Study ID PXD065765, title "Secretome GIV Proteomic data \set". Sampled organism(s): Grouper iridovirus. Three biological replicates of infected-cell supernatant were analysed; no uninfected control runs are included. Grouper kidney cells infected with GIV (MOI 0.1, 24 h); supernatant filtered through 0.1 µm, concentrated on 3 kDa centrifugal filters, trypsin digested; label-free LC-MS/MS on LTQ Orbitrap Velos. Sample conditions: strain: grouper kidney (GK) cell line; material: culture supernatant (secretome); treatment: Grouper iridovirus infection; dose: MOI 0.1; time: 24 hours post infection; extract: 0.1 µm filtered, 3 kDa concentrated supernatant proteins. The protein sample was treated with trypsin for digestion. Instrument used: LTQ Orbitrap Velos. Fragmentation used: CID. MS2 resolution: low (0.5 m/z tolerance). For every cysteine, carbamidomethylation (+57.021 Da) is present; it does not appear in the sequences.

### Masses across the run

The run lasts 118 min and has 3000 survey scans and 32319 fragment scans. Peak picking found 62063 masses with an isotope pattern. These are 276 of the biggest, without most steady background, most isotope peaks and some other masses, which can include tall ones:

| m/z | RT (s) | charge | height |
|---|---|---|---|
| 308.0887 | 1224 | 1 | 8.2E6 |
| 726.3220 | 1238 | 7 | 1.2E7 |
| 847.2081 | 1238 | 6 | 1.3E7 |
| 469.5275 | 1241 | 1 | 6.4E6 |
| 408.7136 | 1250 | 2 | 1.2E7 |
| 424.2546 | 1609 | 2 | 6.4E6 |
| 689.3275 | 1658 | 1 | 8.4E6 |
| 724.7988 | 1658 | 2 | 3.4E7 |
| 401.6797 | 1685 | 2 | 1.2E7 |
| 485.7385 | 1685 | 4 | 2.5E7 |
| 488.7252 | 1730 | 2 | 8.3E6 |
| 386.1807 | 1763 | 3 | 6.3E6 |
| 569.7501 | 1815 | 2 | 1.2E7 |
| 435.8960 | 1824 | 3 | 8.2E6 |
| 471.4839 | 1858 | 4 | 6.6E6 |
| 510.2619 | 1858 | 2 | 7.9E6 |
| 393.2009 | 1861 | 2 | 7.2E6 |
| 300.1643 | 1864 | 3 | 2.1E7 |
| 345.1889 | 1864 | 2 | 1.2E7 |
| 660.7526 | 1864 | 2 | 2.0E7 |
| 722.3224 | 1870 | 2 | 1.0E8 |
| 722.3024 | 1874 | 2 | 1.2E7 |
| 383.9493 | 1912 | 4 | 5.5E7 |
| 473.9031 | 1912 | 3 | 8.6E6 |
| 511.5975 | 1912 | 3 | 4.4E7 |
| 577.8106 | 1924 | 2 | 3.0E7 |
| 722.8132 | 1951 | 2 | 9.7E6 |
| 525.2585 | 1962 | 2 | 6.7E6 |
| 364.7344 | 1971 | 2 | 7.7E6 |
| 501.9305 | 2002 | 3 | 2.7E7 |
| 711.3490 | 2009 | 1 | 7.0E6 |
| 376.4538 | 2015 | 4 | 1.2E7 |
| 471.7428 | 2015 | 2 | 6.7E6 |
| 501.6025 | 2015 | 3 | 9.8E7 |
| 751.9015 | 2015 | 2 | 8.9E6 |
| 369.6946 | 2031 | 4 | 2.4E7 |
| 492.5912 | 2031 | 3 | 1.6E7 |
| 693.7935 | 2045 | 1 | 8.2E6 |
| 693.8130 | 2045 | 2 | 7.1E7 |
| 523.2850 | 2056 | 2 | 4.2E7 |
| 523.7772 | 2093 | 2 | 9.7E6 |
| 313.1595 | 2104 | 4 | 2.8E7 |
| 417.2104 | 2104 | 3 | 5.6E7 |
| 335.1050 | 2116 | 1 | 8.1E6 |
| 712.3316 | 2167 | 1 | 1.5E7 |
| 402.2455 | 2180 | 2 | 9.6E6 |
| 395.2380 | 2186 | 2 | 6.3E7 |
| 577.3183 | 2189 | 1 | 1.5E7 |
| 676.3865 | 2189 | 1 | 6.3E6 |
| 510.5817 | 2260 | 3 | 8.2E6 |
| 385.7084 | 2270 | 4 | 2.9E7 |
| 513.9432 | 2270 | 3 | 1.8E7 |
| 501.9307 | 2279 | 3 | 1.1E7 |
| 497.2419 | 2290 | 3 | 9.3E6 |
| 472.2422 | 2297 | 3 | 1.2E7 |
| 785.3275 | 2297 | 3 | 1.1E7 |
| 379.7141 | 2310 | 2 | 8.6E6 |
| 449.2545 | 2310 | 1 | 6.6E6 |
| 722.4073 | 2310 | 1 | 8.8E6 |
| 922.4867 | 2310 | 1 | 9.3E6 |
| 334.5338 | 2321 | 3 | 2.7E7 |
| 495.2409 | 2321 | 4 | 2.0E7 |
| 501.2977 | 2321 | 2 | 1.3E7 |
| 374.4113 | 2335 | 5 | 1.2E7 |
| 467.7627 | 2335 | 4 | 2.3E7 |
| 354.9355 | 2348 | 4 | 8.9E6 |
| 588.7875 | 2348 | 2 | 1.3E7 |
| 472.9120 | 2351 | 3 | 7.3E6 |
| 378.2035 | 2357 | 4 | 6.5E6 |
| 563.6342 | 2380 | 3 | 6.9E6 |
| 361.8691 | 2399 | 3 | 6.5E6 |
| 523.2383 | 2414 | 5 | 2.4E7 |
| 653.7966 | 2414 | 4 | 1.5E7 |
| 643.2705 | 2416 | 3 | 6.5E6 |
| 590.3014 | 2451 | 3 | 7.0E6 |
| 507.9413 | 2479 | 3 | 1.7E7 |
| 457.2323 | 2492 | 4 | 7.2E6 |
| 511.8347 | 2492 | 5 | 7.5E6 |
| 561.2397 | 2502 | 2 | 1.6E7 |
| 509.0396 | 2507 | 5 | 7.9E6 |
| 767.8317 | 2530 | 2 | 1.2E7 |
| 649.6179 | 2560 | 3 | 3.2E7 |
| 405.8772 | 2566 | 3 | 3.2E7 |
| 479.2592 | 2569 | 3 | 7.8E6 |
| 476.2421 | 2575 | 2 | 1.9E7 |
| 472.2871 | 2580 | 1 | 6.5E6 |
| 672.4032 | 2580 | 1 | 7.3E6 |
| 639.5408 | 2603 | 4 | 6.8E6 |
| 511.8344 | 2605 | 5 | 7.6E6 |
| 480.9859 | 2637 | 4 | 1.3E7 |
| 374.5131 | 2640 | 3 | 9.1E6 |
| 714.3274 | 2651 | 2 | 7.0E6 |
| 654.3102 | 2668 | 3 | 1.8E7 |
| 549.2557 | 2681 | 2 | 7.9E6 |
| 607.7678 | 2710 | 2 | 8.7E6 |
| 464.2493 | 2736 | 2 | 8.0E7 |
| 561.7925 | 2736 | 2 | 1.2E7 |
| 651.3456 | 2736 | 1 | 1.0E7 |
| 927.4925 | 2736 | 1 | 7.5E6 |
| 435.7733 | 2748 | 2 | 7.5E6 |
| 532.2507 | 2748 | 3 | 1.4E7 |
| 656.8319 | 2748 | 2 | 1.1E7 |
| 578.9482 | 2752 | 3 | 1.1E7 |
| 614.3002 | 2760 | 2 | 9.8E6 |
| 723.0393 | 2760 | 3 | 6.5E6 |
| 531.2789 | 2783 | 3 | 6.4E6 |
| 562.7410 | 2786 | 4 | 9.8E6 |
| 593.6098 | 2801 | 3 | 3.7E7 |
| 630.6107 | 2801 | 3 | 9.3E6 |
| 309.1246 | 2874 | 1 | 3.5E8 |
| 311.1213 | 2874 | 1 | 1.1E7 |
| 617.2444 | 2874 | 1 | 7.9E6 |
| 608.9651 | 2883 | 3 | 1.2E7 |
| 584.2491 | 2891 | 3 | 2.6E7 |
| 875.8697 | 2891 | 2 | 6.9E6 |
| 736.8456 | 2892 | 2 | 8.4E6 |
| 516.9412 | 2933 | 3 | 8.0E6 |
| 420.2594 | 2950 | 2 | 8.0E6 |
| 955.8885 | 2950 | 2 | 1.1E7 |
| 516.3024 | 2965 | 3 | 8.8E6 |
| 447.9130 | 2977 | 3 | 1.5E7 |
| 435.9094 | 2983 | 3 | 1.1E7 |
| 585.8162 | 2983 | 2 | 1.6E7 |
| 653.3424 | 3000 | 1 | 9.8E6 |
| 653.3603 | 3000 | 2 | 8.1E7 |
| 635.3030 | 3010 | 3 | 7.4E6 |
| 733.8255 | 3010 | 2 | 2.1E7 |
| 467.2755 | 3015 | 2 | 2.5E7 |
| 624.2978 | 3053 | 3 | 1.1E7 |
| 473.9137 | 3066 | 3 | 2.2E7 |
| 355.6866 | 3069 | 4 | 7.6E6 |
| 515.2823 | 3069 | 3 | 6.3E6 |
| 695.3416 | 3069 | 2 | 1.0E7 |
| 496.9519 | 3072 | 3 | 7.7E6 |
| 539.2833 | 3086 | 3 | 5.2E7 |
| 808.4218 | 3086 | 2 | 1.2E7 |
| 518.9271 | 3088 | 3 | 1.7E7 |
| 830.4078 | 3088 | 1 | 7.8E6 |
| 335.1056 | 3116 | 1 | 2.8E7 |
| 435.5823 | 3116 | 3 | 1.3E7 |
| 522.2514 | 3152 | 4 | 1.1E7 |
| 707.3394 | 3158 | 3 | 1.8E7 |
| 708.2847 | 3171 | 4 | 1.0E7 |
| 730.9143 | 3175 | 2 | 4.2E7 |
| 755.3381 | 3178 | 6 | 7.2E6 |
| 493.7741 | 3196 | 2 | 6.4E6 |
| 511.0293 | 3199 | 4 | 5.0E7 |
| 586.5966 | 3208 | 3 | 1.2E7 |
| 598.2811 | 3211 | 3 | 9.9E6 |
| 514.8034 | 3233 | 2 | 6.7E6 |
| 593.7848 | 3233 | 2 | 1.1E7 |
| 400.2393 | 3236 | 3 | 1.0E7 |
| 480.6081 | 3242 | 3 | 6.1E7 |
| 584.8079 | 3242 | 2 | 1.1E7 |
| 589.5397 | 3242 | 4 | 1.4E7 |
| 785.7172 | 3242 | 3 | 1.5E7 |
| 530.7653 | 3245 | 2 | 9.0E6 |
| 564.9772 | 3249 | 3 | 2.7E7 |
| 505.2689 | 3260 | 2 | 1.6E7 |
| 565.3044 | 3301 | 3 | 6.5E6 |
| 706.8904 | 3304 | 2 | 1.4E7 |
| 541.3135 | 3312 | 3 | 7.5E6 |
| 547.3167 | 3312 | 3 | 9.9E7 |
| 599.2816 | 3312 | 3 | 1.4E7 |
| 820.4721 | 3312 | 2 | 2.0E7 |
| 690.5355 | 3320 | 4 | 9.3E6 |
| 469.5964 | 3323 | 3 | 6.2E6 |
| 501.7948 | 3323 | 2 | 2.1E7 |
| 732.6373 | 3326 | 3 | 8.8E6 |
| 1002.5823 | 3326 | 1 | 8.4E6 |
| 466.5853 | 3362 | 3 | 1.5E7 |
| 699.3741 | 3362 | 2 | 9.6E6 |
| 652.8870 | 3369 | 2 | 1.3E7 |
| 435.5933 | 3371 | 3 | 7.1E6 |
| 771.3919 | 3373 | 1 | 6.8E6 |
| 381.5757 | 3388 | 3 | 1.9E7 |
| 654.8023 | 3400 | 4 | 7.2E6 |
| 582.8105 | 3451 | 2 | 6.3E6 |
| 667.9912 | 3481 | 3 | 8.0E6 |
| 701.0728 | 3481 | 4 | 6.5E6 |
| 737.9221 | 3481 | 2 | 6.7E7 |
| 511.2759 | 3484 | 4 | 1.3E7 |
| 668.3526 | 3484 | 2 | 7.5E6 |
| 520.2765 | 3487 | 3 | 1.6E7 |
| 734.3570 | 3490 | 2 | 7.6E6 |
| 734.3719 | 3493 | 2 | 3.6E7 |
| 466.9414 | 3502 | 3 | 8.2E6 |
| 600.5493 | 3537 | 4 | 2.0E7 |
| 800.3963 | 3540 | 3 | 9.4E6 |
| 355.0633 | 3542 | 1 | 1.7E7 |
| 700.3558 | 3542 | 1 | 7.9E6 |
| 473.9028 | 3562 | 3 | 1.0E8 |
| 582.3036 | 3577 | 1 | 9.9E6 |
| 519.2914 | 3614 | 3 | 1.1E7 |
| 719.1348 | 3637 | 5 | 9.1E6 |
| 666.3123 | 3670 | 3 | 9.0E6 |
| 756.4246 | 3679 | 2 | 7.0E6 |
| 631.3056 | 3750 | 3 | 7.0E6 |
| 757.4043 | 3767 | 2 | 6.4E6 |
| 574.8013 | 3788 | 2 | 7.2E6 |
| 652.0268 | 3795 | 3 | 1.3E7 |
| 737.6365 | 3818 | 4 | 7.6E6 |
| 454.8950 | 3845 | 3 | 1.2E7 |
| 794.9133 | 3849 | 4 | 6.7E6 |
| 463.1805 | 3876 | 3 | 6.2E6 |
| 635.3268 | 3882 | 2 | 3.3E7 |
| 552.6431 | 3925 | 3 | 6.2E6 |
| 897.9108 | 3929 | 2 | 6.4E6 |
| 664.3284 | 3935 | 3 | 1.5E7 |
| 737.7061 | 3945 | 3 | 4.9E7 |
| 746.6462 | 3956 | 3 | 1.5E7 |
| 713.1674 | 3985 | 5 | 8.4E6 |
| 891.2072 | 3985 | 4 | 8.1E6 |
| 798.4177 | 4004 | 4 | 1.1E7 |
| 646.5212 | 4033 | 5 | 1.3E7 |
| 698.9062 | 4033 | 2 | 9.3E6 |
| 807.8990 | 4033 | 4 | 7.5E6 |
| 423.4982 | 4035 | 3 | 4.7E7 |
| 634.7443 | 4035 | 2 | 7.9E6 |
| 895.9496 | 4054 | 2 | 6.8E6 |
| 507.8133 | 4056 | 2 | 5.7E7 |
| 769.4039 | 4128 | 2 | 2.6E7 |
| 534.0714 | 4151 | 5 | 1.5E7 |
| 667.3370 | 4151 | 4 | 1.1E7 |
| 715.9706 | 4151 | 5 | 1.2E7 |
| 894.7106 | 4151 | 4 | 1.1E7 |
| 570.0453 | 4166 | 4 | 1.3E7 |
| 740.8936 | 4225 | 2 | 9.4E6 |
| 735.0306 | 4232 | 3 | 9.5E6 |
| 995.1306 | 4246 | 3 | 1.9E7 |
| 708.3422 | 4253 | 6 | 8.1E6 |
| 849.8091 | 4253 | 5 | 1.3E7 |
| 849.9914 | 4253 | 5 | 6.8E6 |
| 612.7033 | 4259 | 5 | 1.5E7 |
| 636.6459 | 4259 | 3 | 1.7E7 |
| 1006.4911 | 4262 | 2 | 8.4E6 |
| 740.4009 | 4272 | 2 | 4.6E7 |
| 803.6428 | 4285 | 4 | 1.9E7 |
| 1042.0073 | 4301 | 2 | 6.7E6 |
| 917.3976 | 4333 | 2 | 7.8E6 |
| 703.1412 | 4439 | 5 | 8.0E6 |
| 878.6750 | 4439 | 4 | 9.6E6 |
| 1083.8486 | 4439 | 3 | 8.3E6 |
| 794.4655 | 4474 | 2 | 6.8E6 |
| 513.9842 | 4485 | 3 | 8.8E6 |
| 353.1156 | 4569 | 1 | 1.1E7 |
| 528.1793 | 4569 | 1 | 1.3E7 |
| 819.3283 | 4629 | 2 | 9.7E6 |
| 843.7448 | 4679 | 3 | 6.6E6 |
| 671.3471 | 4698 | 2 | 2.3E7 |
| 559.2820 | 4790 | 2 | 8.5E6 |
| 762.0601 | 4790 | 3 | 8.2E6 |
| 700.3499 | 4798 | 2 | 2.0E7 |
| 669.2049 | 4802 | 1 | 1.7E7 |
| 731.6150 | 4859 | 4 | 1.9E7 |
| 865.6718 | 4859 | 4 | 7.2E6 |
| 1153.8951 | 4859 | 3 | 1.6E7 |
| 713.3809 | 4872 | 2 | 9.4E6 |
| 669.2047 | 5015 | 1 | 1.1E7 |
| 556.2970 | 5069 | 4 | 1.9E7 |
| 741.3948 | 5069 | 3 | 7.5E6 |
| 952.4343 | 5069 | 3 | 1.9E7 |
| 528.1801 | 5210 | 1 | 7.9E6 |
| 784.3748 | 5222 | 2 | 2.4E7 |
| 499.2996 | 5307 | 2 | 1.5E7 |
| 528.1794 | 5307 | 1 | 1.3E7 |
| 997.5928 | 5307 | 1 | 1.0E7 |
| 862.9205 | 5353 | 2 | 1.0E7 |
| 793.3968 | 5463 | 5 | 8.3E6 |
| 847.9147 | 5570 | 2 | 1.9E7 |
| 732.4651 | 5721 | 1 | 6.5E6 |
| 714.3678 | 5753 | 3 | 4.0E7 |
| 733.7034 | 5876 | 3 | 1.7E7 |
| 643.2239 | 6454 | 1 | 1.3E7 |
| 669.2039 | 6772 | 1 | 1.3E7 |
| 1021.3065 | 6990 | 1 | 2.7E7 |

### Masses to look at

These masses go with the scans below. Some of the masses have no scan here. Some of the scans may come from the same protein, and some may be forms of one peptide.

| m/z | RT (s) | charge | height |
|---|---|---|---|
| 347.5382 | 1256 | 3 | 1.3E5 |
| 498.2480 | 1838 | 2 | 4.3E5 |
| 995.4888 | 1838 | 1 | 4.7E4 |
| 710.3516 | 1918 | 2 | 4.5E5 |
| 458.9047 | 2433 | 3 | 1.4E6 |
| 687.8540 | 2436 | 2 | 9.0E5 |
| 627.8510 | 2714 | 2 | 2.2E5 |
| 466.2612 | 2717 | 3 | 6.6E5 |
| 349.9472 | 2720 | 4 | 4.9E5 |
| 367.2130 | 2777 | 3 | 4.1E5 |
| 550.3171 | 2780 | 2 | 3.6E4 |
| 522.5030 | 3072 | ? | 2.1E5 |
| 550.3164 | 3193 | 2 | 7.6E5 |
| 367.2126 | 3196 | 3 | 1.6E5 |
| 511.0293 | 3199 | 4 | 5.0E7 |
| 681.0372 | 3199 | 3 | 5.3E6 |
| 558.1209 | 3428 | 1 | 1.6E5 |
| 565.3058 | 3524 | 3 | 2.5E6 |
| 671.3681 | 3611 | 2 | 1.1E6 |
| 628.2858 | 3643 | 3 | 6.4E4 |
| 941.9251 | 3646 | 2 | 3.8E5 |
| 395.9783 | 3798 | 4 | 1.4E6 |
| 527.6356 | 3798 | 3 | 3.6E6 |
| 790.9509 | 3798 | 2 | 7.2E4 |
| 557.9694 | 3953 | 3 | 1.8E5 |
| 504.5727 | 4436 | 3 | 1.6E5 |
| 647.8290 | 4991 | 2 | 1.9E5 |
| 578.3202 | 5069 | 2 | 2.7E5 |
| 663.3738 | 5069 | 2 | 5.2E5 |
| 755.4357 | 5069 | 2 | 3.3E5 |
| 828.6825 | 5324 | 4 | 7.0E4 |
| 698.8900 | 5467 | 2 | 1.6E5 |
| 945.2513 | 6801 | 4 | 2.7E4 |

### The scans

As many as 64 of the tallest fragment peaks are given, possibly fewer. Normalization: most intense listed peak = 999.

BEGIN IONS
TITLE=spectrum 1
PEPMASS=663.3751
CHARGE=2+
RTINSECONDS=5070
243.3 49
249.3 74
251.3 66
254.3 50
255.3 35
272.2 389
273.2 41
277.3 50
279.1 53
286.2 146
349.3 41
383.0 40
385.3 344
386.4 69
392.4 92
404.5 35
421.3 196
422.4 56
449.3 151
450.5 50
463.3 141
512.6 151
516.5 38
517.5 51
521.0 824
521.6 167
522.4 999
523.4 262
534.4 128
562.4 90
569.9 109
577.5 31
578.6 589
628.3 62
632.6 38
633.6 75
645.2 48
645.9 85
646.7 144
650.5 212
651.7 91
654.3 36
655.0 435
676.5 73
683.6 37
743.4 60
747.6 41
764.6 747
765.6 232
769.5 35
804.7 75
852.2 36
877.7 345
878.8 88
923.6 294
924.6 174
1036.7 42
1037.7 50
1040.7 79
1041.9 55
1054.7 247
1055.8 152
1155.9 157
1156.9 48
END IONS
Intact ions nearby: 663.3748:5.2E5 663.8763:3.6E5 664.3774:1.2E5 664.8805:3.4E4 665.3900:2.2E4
Ranked matches: {"AVDYINKHLPR": "99%"}
Annotation: 522.4 y4, 521.0 y8^2, 764.6 y6, 578.6 y9^2, 272.2 y2, 877.7 y7, 385.3 y3, 923.6 b8-H2O, 523.4 y4 isotope, 1054.7 b9, 765.6 y6 isotope, 650.5 y5, 421.3 a4, 1155.9 y9, 1055.8 b9 isotope, 449.3 b4, 286.2 b3, 534.4 a5, 562.4 b5, 878.8 y7 isotope, 1040.7 y8, 633.6 y5-NH3, 676.5 b6, 386.4 y3 isotope, 1041.9 y8 isotope, 450.5 b4 isotope, 1037.7 b9-NH3, 254.3 y2-H2O, 1156.9 y9 isotope, 1036.7 b9-H2O, 747.6 y6-NH3, 383.0 y6^2, 632.6 y5-H2O

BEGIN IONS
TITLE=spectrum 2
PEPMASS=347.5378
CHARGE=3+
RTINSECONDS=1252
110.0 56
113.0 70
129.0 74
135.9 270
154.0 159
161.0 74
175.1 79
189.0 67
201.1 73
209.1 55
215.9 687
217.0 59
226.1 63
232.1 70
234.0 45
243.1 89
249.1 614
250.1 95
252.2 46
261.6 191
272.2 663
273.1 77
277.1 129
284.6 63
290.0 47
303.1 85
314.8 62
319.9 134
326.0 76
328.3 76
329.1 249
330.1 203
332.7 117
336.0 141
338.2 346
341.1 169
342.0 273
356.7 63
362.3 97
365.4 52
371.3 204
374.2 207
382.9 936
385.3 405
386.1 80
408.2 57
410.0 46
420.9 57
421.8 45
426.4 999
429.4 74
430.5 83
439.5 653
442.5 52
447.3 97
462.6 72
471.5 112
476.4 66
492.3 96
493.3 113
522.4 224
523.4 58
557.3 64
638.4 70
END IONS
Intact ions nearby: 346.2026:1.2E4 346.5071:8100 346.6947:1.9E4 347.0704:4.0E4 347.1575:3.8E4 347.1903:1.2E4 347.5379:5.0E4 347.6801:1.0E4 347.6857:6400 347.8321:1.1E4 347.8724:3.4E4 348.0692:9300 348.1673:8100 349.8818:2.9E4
Compared with scan 1, this peptide measures about 285.14 Da lighter. Shared peaks include that scan's y2, y3, y4 and y6^2. Moved by the same mass: scan 1's b5 to 277.1 (b2 here).
Ranked matches: {"YINKHLPR": "99%"}
Annotation: 382.9 y6^2, 272.2 y2, 439.5 y7^2, 249.1 a2, 385.3 y3, 329.1 b5^2, 522.4 y4, 261.6 y4^2, 277.1 b2, 386.1 y3 isotope, 523.4 y4 isotope, 110.0 imm H

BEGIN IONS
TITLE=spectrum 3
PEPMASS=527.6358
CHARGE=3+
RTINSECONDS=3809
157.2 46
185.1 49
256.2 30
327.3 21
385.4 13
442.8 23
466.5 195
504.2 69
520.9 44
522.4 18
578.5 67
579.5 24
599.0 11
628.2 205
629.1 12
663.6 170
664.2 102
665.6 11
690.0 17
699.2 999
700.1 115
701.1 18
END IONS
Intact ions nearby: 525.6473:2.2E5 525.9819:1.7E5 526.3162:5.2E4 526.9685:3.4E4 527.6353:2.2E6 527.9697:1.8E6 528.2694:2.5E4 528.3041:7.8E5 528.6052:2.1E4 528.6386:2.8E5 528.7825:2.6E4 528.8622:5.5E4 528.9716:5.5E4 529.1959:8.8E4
Ranked matches: {"ALAAVDYINKHLPR": "99%"}
Annotation: 699.2 y12^2, 628.2 y10^2, 466.5 b9^2 or y12^3, 663.6 y11^2, 578.5 y9^2, 185.1 b2, 520.9 y8^2, 256.2 b3, 442.8 y11^3, 327.3 b4

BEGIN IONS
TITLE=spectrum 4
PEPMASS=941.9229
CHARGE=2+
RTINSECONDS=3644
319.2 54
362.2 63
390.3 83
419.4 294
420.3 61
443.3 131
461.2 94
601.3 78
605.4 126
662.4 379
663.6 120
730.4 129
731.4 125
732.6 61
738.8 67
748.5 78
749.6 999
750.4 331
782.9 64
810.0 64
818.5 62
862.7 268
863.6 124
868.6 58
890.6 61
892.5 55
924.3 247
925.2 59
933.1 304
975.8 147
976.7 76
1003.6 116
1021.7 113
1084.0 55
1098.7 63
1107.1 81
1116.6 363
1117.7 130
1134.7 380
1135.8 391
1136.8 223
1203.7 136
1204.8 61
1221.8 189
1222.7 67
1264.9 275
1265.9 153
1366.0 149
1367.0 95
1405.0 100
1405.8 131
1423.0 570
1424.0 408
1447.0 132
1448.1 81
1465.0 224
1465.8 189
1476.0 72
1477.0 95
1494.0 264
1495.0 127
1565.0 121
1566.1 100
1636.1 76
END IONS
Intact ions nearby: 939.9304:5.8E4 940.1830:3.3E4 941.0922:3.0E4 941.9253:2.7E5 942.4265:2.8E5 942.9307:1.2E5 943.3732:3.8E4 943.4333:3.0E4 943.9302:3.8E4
Ranked matches: {"SCAAAGTECLISGWGNTK": "99%"}
Annotation: 749.6 y7, 1423.0 y13, 1424.0 y13 isotope, 1135.8 y10, 1134.7 b11, 662.4 y6, 1116.6 b11-H2O, 750.4 y7 isotope, 933.1 parent-H2O^2, 419.4 y4, 1264.9 y11, 862.7 y8, 1494.0 y14, 1465.0 b14, 1136.8 y10 isotope, 1465.8 b14 isotope, 1221.8 b12, 1265.9 y11 isotope, 1366.0 y12, 975.8 y9, 1203.7 b12-H2O, 1447.0 b14-H2O, 443.3 b5-H2O, 1405.8 y13-NH3, 1117.7 b11-H2O isotope, 730.4 b8-H2O, 1495.0 y14 isotope, 605.4 y5, 863.6 y8 isotope, 1565.0 y15, 663.6 y6 isotope, 1003.6 b10-H2O, 1021.7 b10, 1405.0 y13-H2O, 1566.1 y15 isotope, 1367.0 y12 isotope, 1477.0 y14-NH3, 390.3 b4, 1448.1 b14-H2O isotope, 748.5 b8, 976.7 y9 isotope, 1476.0 y14-H2O, 1222.7 b12 isotope, 738.8 y14-H2O^2, 890.6 b9-H2O, 1204.8 b12-H2O isotope, 420.3 y4 isotope, 319.2 b3

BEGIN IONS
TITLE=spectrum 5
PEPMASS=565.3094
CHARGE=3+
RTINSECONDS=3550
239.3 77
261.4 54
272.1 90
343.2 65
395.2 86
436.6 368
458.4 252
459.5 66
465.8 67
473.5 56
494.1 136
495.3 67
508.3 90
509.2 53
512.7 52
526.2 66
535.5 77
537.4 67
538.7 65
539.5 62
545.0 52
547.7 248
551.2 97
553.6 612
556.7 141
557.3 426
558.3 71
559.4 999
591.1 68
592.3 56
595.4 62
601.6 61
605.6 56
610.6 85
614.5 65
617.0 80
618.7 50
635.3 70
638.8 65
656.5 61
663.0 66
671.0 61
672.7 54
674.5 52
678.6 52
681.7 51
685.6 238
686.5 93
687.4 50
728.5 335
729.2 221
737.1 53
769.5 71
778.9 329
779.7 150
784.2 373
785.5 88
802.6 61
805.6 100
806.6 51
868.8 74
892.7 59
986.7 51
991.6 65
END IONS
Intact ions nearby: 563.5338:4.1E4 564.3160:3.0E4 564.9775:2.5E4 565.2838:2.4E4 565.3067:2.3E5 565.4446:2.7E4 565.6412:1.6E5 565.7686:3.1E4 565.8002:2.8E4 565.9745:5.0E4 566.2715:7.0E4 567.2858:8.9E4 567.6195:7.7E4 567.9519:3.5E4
Ranked matches: {"HTLN[+0.9840]QIDSVKVWPR": "65%", "HTLNQ[+0.9840]IDSVKVWPR": "30%"}
The doubt is over which residue is modified.
Annotation, taking the likeliest candidate: 559.4 parent-H2O^3, 557.3 y4, 784.2 y6, 436.6 y7^2, 728.5 y12^2, 778.9 y13^2, 458.4 y3, 685.6 y5, 494.1 y8^2, 686.5 y5 isotope, 272.1 y2, 239.3 b2, 558.3 y4 isotope, 459.5 y3 isotope, 614.5 y10^2, 595.4 b5, 986.7 y8

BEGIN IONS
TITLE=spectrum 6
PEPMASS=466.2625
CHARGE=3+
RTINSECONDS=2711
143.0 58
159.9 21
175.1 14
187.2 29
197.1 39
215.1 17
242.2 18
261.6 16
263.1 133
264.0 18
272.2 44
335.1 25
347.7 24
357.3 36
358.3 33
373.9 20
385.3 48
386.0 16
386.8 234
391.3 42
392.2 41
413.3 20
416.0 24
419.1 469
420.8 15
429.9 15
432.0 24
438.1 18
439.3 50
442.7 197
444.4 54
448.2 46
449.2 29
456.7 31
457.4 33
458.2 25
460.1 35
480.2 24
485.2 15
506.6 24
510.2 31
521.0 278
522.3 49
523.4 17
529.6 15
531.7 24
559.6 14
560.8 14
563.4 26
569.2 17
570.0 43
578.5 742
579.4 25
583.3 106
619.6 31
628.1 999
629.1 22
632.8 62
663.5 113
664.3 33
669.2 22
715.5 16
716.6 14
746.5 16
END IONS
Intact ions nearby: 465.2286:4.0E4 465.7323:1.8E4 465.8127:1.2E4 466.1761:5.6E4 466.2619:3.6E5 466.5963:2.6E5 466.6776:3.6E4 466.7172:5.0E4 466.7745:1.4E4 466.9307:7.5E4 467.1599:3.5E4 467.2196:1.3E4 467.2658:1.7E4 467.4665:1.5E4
Relative to scan 1, this peptide measures about 71.03 Da heavier. The peaks in common include that scan's y2, y3, y4, y8^2 and y9^2. Moved by the same mass: scan 1's b3 to 357.3 (b4 here).
Ranked matches: {"AAVDYINKHLPR": "99%"}
Annotation: 628.1 y10^2, 578.5 y9^2, 419.1 y10^3, 521.0 y8^2, 442.7 y11^3, 663.5 y11^2, 143.0 b2, 439.3 y7^2, 522.3 y4, 385.3 y3, 272.2 y2, 357.3 b4, 563.4 b10^2, 523.4 y4 isotope

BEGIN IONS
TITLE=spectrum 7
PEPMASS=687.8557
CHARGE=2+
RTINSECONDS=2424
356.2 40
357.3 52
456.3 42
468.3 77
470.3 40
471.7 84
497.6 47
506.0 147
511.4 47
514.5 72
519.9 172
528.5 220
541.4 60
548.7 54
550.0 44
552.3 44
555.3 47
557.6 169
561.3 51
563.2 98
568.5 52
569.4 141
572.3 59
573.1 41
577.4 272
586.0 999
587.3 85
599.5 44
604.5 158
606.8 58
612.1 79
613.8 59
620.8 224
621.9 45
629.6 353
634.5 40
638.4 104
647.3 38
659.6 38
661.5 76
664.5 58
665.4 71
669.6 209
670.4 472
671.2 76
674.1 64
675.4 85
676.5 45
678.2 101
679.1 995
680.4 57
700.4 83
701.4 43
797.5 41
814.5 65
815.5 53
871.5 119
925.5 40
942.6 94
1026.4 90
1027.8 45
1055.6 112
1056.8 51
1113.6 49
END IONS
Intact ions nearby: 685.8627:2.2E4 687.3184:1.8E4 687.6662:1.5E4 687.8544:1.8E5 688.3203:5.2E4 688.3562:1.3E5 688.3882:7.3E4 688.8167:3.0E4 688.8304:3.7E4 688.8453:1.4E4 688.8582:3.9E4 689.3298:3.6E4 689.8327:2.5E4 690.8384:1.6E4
Ranked matches: {"GYKHTLNQIDSV": "99%"}
Annotation: 586.0 b10^2, 679.1 parent-H2O^2, 629.6 b11^2, 528.5 b9^2, 569.4 b5-H2O, 871.5 y8-H2O, 1055.6 b9, 942.6 b8, 1026.4 y9, 587.3 b5, 675.4 y6, 471.7 b8^2, 700.4 b6, 468.3 b4-H2O, 814.5 b7, 1056.8 b9 isotope, 561.3 y5, 676.5 y6 isotope, 701.4 b6 isotope, 797.5 b7-NH3, 925.5 b8-NH3

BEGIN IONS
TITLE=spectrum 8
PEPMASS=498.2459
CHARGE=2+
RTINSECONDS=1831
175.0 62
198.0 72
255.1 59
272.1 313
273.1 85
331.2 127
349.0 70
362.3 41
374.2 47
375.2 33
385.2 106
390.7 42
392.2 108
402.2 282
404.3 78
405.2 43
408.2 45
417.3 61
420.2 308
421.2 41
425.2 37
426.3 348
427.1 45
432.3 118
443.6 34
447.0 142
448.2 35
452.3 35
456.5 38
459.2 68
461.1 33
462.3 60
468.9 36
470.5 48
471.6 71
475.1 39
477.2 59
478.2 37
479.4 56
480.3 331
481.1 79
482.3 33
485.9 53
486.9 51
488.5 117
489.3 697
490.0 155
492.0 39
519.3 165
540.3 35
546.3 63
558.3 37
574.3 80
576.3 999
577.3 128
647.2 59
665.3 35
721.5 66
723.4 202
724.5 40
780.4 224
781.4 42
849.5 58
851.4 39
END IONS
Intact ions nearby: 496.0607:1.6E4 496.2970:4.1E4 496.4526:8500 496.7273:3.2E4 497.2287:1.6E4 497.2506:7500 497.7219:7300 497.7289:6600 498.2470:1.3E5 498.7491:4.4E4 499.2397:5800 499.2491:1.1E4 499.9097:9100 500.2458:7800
Ranked matches: {"GSAGFGSTGVR": "99%"}
Annotation: 576.3 y6, 489.3 parent-H2O^2, 426.3 y9^2, 420.2 b5, 402.2 b5-H2O, 780.4 y8, 723.4 y7, 519.3 y5, 577.3 y6 isotope, 331.2 y3, 432.3 y4, 392.2 a5, 273.1 b4, 459.2 b6-H2O, 546.3 b7-H2O, 255.1 b4-H2O, 647.2 b8-H2O, 477.2 b6, 781.4 y8 isotope, 421.2 b5 isotope, 724.5 y7 isotope, 851.4 y9, 558.3 y6-H2O, 665.3 b8

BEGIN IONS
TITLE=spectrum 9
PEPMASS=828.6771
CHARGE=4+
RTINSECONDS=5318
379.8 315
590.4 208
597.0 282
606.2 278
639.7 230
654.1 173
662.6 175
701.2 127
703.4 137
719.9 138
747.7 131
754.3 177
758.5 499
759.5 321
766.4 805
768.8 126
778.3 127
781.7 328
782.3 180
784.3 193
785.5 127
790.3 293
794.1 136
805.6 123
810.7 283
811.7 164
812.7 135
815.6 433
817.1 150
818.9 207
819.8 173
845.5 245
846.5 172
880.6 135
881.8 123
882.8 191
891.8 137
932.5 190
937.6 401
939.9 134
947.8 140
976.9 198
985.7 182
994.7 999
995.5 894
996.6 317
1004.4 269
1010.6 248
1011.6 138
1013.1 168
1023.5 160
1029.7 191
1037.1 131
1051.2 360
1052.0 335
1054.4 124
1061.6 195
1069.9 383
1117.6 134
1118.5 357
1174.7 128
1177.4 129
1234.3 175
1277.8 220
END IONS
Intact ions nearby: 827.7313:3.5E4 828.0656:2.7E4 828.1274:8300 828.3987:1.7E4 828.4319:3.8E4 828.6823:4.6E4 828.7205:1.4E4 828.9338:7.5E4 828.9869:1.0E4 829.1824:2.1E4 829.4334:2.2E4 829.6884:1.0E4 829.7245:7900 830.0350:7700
Ranked matches: {"IITHPNFN[+0.9840]GNTLDN[+0.9840]DIMLIKLSSPATLNSR": "35%", "IITHPN[+0.9840]FN[+0.9840]GNTLDNDIMLIKLSSPATLNSR": "20%", "IITHPNFN[+0.9840]GN[+0.9840]TLDNDIMLIKLSSPATLNSR": "10%", "IITHPN[+0.9840]FNGNTLDN[+0.9840]DIMLIKLSSPATLNSR": "5%"}
The doubt is over which residue is modified.
Annotation, taking the likeliest candidate: 995.5 b9 or y18^2, 758.5 y7, 937.6 y17^2, 1069.9 b19^2, 379.8 y7^2, 845.5 y8, 1277.8 b23^2, 590.4 y5, 932.5 y9, 662.6 b12^2, 1234.3 b22^2, 846.5 y8 isotope, 719.9 b13^2, 891.8 b16^2

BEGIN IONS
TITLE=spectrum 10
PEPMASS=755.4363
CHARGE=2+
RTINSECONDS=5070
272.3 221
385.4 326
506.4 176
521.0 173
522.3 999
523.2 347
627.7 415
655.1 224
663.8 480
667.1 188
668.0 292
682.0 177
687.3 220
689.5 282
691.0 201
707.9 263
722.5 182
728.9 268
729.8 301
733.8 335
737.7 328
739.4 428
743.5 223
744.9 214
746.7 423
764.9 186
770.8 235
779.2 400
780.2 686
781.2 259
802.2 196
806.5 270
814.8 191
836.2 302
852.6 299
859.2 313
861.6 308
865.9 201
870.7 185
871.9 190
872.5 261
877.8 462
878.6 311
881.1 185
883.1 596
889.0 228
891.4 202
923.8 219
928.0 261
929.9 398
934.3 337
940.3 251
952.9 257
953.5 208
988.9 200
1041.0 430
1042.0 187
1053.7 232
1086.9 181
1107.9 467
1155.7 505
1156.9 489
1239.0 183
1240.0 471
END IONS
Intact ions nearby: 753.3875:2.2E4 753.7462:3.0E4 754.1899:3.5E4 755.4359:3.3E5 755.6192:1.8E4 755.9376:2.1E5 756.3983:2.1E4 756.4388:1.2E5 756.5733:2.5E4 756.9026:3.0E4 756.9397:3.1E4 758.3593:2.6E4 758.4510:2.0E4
Relative to scan 6, this peptide measures about 113.09 Da heavier. Recurring here: that scan's y2, y3, y4, y8^2 and y11^2.
Ranked matches: {"LAAVDYINKHLPR": "99%"}
Annotation: 522.3 y4, 1155.7 y9, 663.8 y11^2, 877.8 y7, 1041.0 y8, 746.7 parent-H2O^2, 523.2 y4 isotope, 385.4 y3, 878.6 y7 isotope, 272.3 y2, 988.9 b9, 1042.0 y8 isotope, 764.9 y6, 1239.0 b11, 521.0 y8^2

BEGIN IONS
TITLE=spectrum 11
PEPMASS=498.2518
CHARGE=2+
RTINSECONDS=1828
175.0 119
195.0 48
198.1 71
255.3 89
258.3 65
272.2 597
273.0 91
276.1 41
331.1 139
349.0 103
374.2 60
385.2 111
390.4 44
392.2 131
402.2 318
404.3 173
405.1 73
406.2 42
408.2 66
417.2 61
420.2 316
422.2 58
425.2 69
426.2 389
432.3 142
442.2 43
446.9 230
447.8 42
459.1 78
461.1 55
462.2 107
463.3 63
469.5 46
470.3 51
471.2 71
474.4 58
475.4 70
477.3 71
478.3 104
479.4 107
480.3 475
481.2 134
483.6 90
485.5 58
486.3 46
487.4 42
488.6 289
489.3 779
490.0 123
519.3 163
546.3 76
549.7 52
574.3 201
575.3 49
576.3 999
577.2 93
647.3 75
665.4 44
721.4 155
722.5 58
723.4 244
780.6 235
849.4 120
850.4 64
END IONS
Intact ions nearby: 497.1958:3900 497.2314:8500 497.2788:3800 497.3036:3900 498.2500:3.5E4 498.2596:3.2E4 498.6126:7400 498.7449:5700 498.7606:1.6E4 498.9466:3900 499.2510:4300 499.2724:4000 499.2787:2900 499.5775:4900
Same precursor as scan 8 and at about the same time. Shared peaks include that scan's b6, b8, y3, y4, y5, y6, y7 and y9^2.
Ranked matches: {"GSAGFGSTGVR": "99%"}
Annotation: 576.3 y6, 489.3 parent-H2O^2, 426.2 y9^2, 402.2 b5-H2O, 420.2 b5, 723.4 y7, 519.3 y5, 432.3 y4, 331.1 y3, 392.2 a5, 175.0 y1, 577.2 y6 isotope, 459.1 b6-H2O, 546.3 b7-H2O, 647.3 b8-H2O, 477.3 b6, 198.1 b3-H2O, 665.4 b8

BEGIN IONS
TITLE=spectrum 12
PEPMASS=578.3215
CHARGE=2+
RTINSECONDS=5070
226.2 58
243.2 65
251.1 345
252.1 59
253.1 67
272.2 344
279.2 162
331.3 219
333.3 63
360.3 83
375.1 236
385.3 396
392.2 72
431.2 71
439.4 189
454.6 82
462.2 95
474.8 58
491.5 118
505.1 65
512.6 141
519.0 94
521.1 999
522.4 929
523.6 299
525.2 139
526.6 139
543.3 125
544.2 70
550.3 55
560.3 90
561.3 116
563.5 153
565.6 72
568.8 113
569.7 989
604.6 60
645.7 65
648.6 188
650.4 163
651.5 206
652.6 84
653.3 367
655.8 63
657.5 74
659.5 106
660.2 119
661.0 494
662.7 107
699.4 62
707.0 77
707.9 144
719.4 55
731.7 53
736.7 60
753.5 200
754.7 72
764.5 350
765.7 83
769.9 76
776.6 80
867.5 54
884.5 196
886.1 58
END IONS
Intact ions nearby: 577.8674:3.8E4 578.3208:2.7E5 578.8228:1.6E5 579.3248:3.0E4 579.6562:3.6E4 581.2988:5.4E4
Relative to scan 2, the neutral mass is about 115.04 Da heavier. Recurring here: that scan's y2, y3, y4 and y7^2. Moved by the same mass: that scan's b2 to 392.2 (b3 here).
Ranked matches: {"DYINKHLPR": "99%"}
Annotation: 521.1 y8^2, 569.7 parent-H2O^2, 522.4 y4, 385.3 y3, 764.5 y6, 251.1 a2, 272.2 y2, 523.6 y4 isotope, 753.5 b6-H2O, 884.5 b7, 439.4 y7^2, 650.4 y5, 279.2 b2, 765.7 y6 isotope, 754.7 b6-H2O isotope, 392.2 b3, 867.5 b7-NH3

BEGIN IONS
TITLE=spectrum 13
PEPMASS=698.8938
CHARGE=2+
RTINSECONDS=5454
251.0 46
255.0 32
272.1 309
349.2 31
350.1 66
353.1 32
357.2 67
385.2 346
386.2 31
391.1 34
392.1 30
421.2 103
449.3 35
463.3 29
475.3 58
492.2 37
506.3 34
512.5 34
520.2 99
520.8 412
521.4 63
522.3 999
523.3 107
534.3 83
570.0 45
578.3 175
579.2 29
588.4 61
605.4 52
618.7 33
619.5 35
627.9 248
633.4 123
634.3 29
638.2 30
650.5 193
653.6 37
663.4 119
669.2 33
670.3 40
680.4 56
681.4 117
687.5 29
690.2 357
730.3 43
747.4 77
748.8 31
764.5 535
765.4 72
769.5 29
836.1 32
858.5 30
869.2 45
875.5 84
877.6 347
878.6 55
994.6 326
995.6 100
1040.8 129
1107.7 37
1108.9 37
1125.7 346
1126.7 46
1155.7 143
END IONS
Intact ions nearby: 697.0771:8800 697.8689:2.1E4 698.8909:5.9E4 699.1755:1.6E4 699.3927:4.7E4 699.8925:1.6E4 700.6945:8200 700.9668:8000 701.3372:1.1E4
The same neutral mass as scan 6, at another charge, but 46 min later. Shared peaks include scan 6's b4, y2, y3, y4, y8^2, y9^2, y10^2 and y11^2.
Ranked matches: {"AAVDYINKHLPR": "99%"}
Annotation: 522.3 y4, 764.5 y6, 520.8 y8^2, 690.2 parent-H2O^2, 877.6 y7, 385.2 y3, 1125.7 b10, 994.6 b9-H2O, 272.1 y2, 627.9 y10^2, 650.5 y5, 578.3 y9^2, 1155.7 y9, 1040.8 y8, 633.4 b6, 663.4 y11^2, 523.3 y4 isotope, 520.2 b5, 875.5 b8, 765.4 y6 isotope, 357.2 b4, 878.6 y7 isotope, 605.4 a6, 1126.7 b10 isotope, 730.3 b7-NH3, 1107.7 b10-H2O, 492.2 a5, 386.2 y3 isotope, 858.5 b8-NH3, 634.3 b6 isotope

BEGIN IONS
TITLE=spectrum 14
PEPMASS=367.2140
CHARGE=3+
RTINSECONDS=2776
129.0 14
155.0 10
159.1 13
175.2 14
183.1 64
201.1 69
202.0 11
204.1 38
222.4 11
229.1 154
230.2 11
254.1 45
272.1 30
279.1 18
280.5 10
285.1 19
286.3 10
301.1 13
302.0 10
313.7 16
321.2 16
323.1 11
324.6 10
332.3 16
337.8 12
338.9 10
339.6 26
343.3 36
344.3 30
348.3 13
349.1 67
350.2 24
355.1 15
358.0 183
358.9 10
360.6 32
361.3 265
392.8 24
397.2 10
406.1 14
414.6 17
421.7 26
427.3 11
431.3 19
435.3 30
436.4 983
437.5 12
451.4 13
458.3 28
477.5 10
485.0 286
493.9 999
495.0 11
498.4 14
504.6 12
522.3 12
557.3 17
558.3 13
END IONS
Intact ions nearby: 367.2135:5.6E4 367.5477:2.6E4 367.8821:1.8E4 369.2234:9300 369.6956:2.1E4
Ranked matches: {"IDSVKVWPR": "99%"}
Annotation: 493.9 y8^2, 436.4 y7^2, 485.0 y8-H2O^2, 361.3 parent-H2O^3, 229.1 b2, 201.1 a2, 254.1 y2-H2O, 343.3 y5^2, 458.3 y3, 392.8 y6^2

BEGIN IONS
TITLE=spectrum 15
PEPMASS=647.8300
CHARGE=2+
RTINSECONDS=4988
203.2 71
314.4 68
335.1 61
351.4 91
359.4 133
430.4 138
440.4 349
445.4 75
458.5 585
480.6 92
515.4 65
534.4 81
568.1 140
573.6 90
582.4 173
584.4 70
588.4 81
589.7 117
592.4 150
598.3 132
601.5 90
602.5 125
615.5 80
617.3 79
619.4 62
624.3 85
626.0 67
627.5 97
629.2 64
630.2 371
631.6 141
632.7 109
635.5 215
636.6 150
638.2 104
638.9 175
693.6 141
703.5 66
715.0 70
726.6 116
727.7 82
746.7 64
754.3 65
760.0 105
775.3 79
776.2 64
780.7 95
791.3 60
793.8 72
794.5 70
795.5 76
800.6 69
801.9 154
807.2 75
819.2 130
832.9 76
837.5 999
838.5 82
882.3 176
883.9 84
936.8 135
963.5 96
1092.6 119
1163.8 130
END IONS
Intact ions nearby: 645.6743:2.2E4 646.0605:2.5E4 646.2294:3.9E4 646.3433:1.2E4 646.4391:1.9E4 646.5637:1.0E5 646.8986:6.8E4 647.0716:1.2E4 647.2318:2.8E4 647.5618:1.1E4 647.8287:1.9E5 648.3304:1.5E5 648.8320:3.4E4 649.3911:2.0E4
Ranked matches: {"GTEAVGSTFLEAI": "99%"}
Annotation: 837.5 y8, 458.5 b5, 440.4 b5-H2O, 638.9 parent-H2O^2, 592.4 y5, 693.6 y6, 430.4 a5, 936.8 y9, 359.4 b4, 1163.8 b12, 602.5 b7, 1092.6 b11, 780.7 y7, 838.5 y8 isotope, 445.4 y4, 203.2 y2, 584.4 b7-H2O, 314.4 y3-H2O, 703.5 b8, 515.4 b6

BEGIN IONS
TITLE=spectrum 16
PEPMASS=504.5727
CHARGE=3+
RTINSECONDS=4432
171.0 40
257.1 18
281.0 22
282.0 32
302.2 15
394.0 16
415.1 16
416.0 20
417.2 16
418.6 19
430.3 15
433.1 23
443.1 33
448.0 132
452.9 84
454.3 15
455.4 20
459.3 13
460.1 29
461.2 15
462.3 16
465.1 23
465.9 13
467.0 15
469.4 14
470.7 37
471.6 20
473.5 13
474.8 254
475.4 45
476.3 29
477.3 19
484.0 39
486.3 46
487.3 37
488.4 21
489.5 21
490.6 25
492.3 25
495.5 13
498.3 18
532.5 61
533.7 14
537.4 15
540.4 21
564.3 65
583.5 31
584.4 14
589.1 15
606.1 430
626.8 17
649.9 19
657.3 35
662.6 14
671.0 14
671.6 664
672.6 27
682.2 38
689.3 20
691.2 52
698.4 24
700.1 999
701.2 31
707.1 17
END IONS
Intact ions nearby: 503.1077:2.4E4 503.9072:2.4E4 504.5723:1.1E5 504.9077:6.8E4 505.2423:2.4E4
Ranked matches: {"LGMFDLHYCDKL": "99%"}
Annotation: 700.1 y11^2, 671.6 y10^2, 606.1 y9^2, 474.8 y7^2, 448.0 y10^3, 564.3 b5, 171.0 b2, 698.4 y5

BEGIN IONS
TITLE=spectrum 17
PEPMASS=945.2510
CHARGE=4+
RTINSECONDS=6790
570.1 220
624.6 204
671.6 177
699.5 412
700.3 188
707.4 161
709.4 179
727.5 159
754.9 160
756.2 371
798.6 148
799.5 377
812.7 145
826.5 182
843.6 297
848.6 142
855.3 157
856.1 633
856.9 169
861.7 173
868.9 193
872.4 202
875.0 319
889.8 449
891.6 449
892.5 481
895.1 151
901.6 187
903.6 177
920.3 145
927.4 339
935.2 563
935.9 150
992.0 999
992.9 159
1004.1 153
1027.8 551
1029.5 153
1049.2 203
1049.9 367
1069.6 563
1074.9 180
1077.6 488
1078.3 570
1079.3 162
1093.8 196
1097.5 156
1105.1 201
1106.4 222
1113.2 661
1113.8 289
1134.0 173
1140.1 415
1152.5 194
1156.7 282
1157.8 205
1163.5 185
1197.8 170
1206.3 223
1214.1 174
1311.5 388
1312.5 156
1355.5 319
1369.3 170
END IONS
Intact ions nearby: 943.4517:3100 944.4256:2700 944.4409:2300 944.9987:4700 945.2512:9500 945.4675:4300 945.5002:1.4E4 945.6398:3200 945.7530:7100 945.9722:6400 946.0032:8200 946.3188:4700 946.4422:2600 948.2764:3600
Ranked matches: {"SGESPTANVLLSPLSVATALSALSLGAEQRTESNIHR selected as M+1": "85%"}
Annotation: 992.0 y18^2, 1113.2 y21^2, 935.2 y17^2, 1069.6 b11, 1077.6 y20^2, 891.6 y16^2, 889.8 b19-H2O^2, 699.5 y12^2, 1311.5 y25^2, 799.5 y14^2, 843.6 b9, 1156.7 b12, 1206.3 y23^2, 1157.8 b12 isotope

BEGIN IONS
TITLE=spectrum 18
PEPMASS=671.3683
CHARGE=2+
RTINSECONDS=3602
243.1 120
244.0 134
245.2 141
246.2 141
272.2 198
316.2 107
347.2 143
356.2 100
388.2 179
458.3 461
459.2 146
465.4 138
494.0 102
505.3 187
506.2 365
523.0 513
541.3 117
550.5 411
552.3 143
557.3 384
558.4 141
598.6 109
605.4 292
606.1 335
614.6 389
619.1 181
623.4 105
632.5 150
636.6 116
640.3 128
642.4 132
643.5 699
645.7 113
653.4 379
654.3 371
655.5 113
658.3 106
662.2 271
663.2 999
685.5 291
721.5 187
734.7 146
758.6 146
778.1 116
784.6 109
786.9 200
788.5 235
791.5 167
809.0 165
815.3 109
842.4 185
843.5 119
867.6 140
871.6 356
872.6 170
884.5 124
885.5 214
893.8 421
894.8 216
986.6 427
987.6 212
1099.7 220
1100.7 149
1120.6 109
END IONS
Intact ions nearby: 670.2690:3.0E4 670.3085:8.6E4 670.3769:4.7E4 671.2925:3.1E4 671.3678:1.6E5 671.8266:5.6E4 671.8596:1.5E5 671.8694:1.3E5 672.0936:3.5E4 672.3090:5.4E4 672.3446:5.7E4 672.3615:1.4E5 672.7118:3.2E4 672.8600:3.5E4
Ranked matches: {"NQIDSVKVWPR": "99%"}
Annotation: 663.2 parent-NH3^2, 458.3 y3, 986.6 y8, 550.5 y9^2, 614.6 y10^2, 557.3 y4, 871.6 y7, 685.5 y5, 1099.7 y9, 987.6 y8 isotope, 272.2 y2, 872.6 y7 isotope, 1100.7 y9 isotope, 459.2 y3 isotope, 867.6 b8-NH3, 640.3 b6-NH3, 884.5 b8, 243.1 b2, 541.3 b5-NH3, 784.6 y6, 494.0 y8^2, 356.2 b3

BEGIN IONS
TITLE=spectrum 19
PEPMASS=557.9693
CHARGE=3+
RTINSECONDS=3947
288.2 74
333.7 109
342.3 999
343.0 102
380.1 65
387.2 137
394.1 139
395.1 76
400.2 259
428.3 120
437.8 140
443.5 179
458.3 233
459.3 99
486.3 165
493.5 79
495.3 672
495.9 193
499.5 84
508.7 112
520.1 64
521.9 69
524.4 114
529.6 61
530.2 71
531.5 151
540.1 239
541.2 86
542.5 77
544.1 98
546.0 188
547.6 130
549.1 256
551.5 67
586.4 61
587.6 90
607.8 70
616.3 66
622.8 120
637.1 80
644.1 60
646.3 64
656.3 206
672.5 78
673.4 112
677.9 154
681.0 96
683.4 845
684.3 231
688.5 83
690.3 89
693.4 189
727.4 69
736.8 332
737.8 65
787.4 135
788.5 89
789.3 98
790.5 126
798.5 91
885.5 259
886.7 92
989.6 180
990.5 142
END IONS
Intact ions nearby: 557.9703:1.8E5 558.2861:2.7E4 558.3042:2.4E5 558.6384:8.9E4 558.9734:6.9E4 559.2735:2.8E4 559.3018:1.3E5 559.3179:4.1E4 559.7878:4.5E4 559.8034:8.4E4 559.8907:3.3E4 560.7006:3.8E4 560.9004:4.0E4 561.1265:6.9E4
Ranked matches: {"TVKVPMMSDPQAVLR": "99%"}
Annotation: 342.3 y6^2, 683.4 y6, 495.3 b9^2, 736.8 y13^2, 885.5 y8, 458.3 y4, 684.3 y6 isotope, 656.3 b6, 989.6 b9, 443.5 y8^2, 990.5 b9 isotope, 437.8 b8^2, 394.1 b7^2, 387.2 y3, 787.4 b7, 428.3 b4, 622.8 y11^2, 508.7 y9^2, 459.3 y4 isotope, 544.1 b10^2, 886.7 y8 isotope, 798.5 y7, 788.5 b7 isotope, 672.5 y12^2, 288.2 y2, 607.8 b11^2, 727.4 y13-H2O^2, 586.4 y5

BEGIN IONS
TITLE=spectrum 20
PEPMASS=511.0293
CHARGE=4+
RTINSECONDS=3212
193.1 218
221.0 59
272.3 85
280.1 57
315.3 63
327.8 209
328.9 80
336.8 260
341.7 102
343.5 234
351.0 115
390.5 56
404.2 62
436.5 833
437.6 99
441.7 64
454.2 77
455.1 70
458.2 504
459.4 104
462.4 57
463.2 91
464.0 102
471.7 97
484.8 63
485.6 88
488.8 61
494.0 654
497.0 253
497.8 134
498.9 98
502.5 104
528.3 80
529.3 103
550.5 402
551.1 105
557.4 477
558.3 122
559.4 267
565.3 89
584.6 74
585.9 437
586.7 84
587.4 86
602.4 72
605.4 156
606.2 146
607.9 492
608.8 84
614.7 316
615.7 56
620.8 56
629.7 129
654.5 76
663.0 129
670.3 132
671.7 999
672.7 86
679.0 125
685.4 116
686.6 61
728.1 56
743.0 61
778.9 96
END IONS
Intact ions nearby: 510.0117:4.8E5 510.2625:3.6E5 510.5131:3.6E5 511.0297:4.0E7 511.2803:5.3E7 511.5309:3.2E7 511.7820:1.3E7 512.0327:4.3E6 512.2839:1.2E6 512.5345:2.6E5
Against scan 7, the neutral mass is about 666.39 Da heavier. The peaks in common include that scan's b5, b8^2, b9^2, b10^2 and b11^2.
Ranked matches: {"GYKHTLNQIDSVKVWPR": "99%"}
Annotation: 671.7 y11^2, 436.5 y7^2, 494.0 y8^2, 458.2 y3, 607.9 y15^3, 557.4 y4, 585.9 b10^2, 550.5 y9^2, 614.7 y10^2, 193.1 a2, 629.7 b11^2, 679.0 b12^2, 558.3 y4 isotope, 685.4 y5, 351.0 b6^2, 459.4 y3 isotope, 471.7 b8^2, 778.9 y13^2, 565.3 y14^3, 587.4 b5, 272.3 y2, 528.3 b9^2, 484.8 y8-H2O^2, 743.0 b13^2, 686.6 y5 isotope, 221.0 b2, 728.1 y12^2

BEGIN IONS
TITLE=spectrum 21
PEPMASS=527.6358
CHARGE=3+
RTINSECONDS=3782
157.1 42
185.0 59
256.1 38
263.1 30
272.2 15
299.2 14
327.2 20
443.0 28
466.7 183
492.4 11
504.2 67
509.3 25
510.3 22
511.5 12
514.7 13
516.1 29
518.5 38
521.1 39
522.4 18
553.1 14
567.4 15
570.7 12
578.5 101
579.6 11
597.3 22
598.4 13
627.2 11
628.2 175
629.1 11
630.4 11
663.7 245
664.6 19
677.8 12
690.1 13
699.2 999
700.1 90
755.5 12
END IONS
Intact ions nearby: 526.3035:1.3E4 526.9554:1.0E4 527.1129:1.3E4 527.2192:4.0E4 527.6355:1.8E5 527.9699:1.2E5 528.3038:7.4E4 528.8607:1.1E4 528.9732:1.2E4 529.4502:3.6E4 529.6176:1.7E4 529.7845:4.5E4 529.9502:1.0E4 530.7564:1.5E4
Same precursor as scan 3 and at about the same time. The peaks in common include that scan's b2, b3, b4, y9^2, y10^2, y11^2 and y12^2.
Ranked matches: {"ALAAVDYINKHLPR": "99%"}
Annotation: 699.2 y12^2, 663.7 y11^2, 466.7 b9^2, 628.2 y10^2, 578.5 y9^2, 185.0 b2, 256.1 b3, 327.2 b4

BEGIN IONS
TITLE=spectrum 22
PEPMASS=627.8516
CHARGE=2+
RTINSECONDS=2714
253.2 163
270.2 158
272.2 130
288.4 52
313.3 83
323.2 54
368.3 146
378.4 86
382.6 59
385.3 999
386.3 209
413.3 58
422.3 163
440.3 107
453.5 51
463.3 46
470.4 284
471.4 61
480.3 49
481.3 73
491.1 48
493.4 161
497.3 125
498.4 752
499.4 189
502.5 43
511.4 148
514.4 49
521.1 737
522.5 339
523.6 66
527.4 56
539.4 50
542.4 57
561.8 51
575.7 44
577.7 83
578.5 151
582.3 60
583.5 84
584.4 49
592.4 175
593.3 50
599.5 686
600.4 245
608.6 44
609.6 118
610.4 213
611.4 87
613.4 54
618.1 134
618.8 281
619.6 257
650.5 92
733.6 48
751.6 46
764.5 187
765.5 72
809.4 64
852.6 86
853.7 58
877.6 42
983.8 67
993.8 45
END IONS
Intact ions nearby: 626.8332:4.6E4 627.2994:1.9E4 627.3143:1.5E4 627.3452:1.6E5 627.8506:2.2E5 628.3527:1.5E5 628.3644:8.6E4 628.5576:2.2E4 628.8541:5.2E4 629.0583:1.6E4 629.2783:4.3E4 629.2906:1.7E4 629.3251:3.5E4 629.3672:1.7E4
Compared with scan 1, the neutral mass is about 71.05 Da lighter. Recurring here: scan 1's y2, y3, y4, y5, y6, y7, y8^2 and y9^2. Shifted by that mass: scan 1's b4 to 378.4 (b3 here), b5 to 491.1 (b4 here).
Ranked matches: {"VDYINKHLPR": "99%"}
Annotation: 385.3 y3, 521.1 y8^2, 522.5 y4, 618.8 parent-H2O^2, 386.3 y3 isotope, 764.5 y6, 578.5 y9^2, 368.3 y3-NH3, 272.2 y2, 650.5 y5, 378.4 b3, 852.6 b7-H2O, 765.5 y6 isotope, 523.6 y4 isotope, 853.7 b7-H2O isotope, 491.1 b4, 463.3 a4, 877.6 y7

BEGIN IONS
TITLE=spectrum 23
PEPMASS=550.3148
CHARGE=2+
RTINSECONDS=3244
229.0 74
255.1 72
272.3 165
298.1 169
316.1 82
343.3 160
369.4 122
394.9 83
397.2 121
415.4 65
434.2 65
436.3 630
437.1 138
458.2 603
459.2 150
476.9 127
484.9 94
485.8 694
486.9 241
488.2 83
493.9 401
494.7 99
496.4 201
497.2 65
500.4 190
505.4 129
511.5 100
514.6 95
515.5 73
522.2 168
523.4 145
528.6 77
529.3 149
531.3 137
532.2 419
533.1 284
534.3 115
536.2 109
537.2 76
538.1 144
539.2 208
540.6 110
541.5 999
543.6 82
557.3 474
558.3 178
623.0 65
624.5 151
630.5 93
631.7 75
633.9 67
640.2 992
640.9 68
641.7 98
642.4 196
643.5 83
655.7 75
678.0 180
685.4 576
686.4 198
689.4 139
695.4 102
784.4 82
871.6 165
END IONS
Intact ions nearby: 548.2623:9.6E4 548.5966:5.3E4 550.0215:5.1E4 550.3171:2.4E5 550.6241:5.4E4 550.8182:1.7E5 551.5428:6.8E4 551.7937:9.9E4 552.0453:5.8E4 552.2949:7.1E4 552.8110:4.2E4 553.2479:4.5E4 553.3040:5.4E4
The same neutral mass as scan 14, in a different charge state, but 8 min later. Shared peaks include that scan's b2, y3, y5^2, y7^2 and y8^2.
Ranked matches: {"IDSVKVWPR": "99%"}
Annotation: 541.5 parent-H2O^2, 436.3 y7^2, 458.2 y3, 685.4 y5, 557.3 y4, 493.9 y8^2, 686.4 y5 isotope, 642.4 b6, 558.3 y4 isotope, 298.1 b3-H2O, 272.3 y2 or b5^2, 871.6 y7, 343.3 y5^2, 624.5 b6-H2O, 459.2 y3 isotope, 397.2 b4-H2O, 643.5 b6 isotope, 316.1 b3, 784.4 y6, 229.0 b2, 255.1 y2-NH3, 415.4 b4

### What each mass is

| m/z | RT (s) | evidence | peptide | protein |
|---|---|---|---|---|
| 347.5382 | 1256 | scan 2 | YINKHLPR | AHSG of Bos taurus, a contaminant |
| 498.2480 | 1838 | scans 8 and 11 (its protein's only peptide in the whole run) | GSAGFGSTGVR | GIV24 (rests on one peptide) |
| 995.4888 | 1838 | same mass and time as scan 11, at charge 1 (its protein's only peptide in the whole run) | GSAGFGSTGVR | GIV24 (rests on one peptide) |
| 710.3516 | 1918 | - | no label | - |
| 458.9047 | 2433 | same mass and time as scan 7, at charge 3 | GYKHTLNQIDSV | AHSG of Bos taurus, a contaminant |
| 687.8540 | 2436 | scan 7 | GYKHTLNQIDSV | AHSG of Bos taurus, a contaminant |
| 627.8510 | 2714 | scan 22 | VDYINKHLPR | AHSG of Bos taurus, a contaminant |
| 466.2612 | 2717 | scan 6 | AAVDYINKHLPR | AHSG of Bos taurus, a contaminant |
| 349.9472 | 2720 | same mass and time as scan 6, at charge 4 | AAVDYINKHLPR | AHSG of Bos taurus, a contaminant |
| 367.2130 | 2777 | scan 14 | IDSVKVWPR | AHSG of Bos taurus, a contaminant |
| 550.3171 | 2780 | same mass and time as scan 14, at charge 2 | IDSVKVWPR | AHSG of Bos taurus, a contaminant |
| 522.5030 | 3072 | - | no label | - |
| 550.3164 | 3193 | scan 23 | IDSVKVWPR | AHSG of Bos taurus, a contaminant |
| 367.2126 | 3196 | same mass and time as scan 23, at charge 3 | IDSVKVWPR | AHSG of Bos taurus, a contaminant |
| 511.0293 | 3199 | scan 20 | GYKHTLNQIDSVKVWPR | AHSG of Bos taurus, a contaminant |
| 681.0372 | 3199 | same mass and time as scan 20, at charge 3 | GYKHTLNQIDSVKVWPR | AHSG of Bos taurus, a contaminant |
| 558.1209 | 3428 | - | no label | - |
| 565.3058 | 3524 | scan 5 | HTLN[+0.9840]QIDSVKVWPR (site uncertain) | AHSG of Bos taurus, a contaminant |
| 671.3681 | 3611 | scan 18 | NQIDSVKVWPR | AHSG of Bos taurus, a contaminant |
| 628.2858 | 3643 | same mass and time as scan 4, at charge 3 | SCAAAGTECLISGWGNTK | Trypsin (P00761) of Sus scrofa, a contaminant |
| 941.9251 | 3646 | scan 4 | SCAAAGTECLISGWGNTK | Trypsin (P00761) of Sus scrofa, a contaminant |
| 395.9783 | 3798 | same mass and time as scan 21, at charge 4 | ALAAVDYINKHLPR | AHSG of Bos taurus, a contaminant |
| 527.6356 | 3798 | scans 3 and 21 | ALAAVDYINKHLPR | AHSG of Bos taurus, a contaminant |
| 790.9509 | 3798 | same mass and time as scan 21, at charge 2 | ALAAVDYINKHLPR | AHSG of Bos taurus, a contaminant |
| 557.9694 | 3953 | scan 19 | TVKVPMMSDPQAVLR | SERPINF1 of Bos taurus, a contaminant |
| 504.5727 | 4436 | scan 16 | LGMFDLHYCDKL | SERPINA1 of Bos taurus, a contaminant |
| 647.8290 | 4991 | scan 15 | GTEAVGSTFLEAI | SERPINA1 of Bos taurus, a contaminant |
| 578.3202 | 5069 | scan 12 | DYINKHLPR | AHSG of Bos taurus, a contaminant |
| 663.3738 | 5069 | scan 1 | AVDYINKHLPR | AHSG of Bos taurus, a contaminant |
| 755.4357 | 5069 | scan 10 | LAAVDYINKHLPR | AHSG of Bos taurus, a contaminant |
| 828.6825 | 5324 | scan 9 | IITHPNFN[+0.9840]GNTLDN[+0.9840]DIMLIKLSSPATLNSR (only a guess) | Trypsin (P00761) of Sus scrofa, a contaminant, if the peptide is right |
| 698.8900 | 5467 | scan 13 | AAVDYINKHLPR | AHSG of Bos taurus, a contaminant |
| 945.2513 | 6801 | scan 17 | SGESPTANVLLSPLSVATALSALSLGAEQRTESNIHR selected as M+1 | SERPINF1 of Bos taurus, a contaminant |

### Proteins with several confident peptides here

- Scans 1, 2, 3, 5, 6, 7, 10, 12, 13, 14, 18, 20, 21, 22 and 23: 12 peptides of Alpha-2-HS-glycoprotein (AHSG, P12763, Bos taurus), a common contaminant. These scans cover residues 41-71 of its 359 residues.
- Scans 15 and 16: 2 peptides of Alpha-1-antiproteinase (SERPINA1, P34955, Bos taurus), a common contaminant. These scans cover residues 246-257 and 366-378 of its 416 residues.
- Scans 17 and 19: 2 peptides of Pigment epithelium-derived factor (SERPINF1, Q95121, Bos taurus), a common contaminant. These scans cover residues 68-104 and 236-250 of its 416 residues.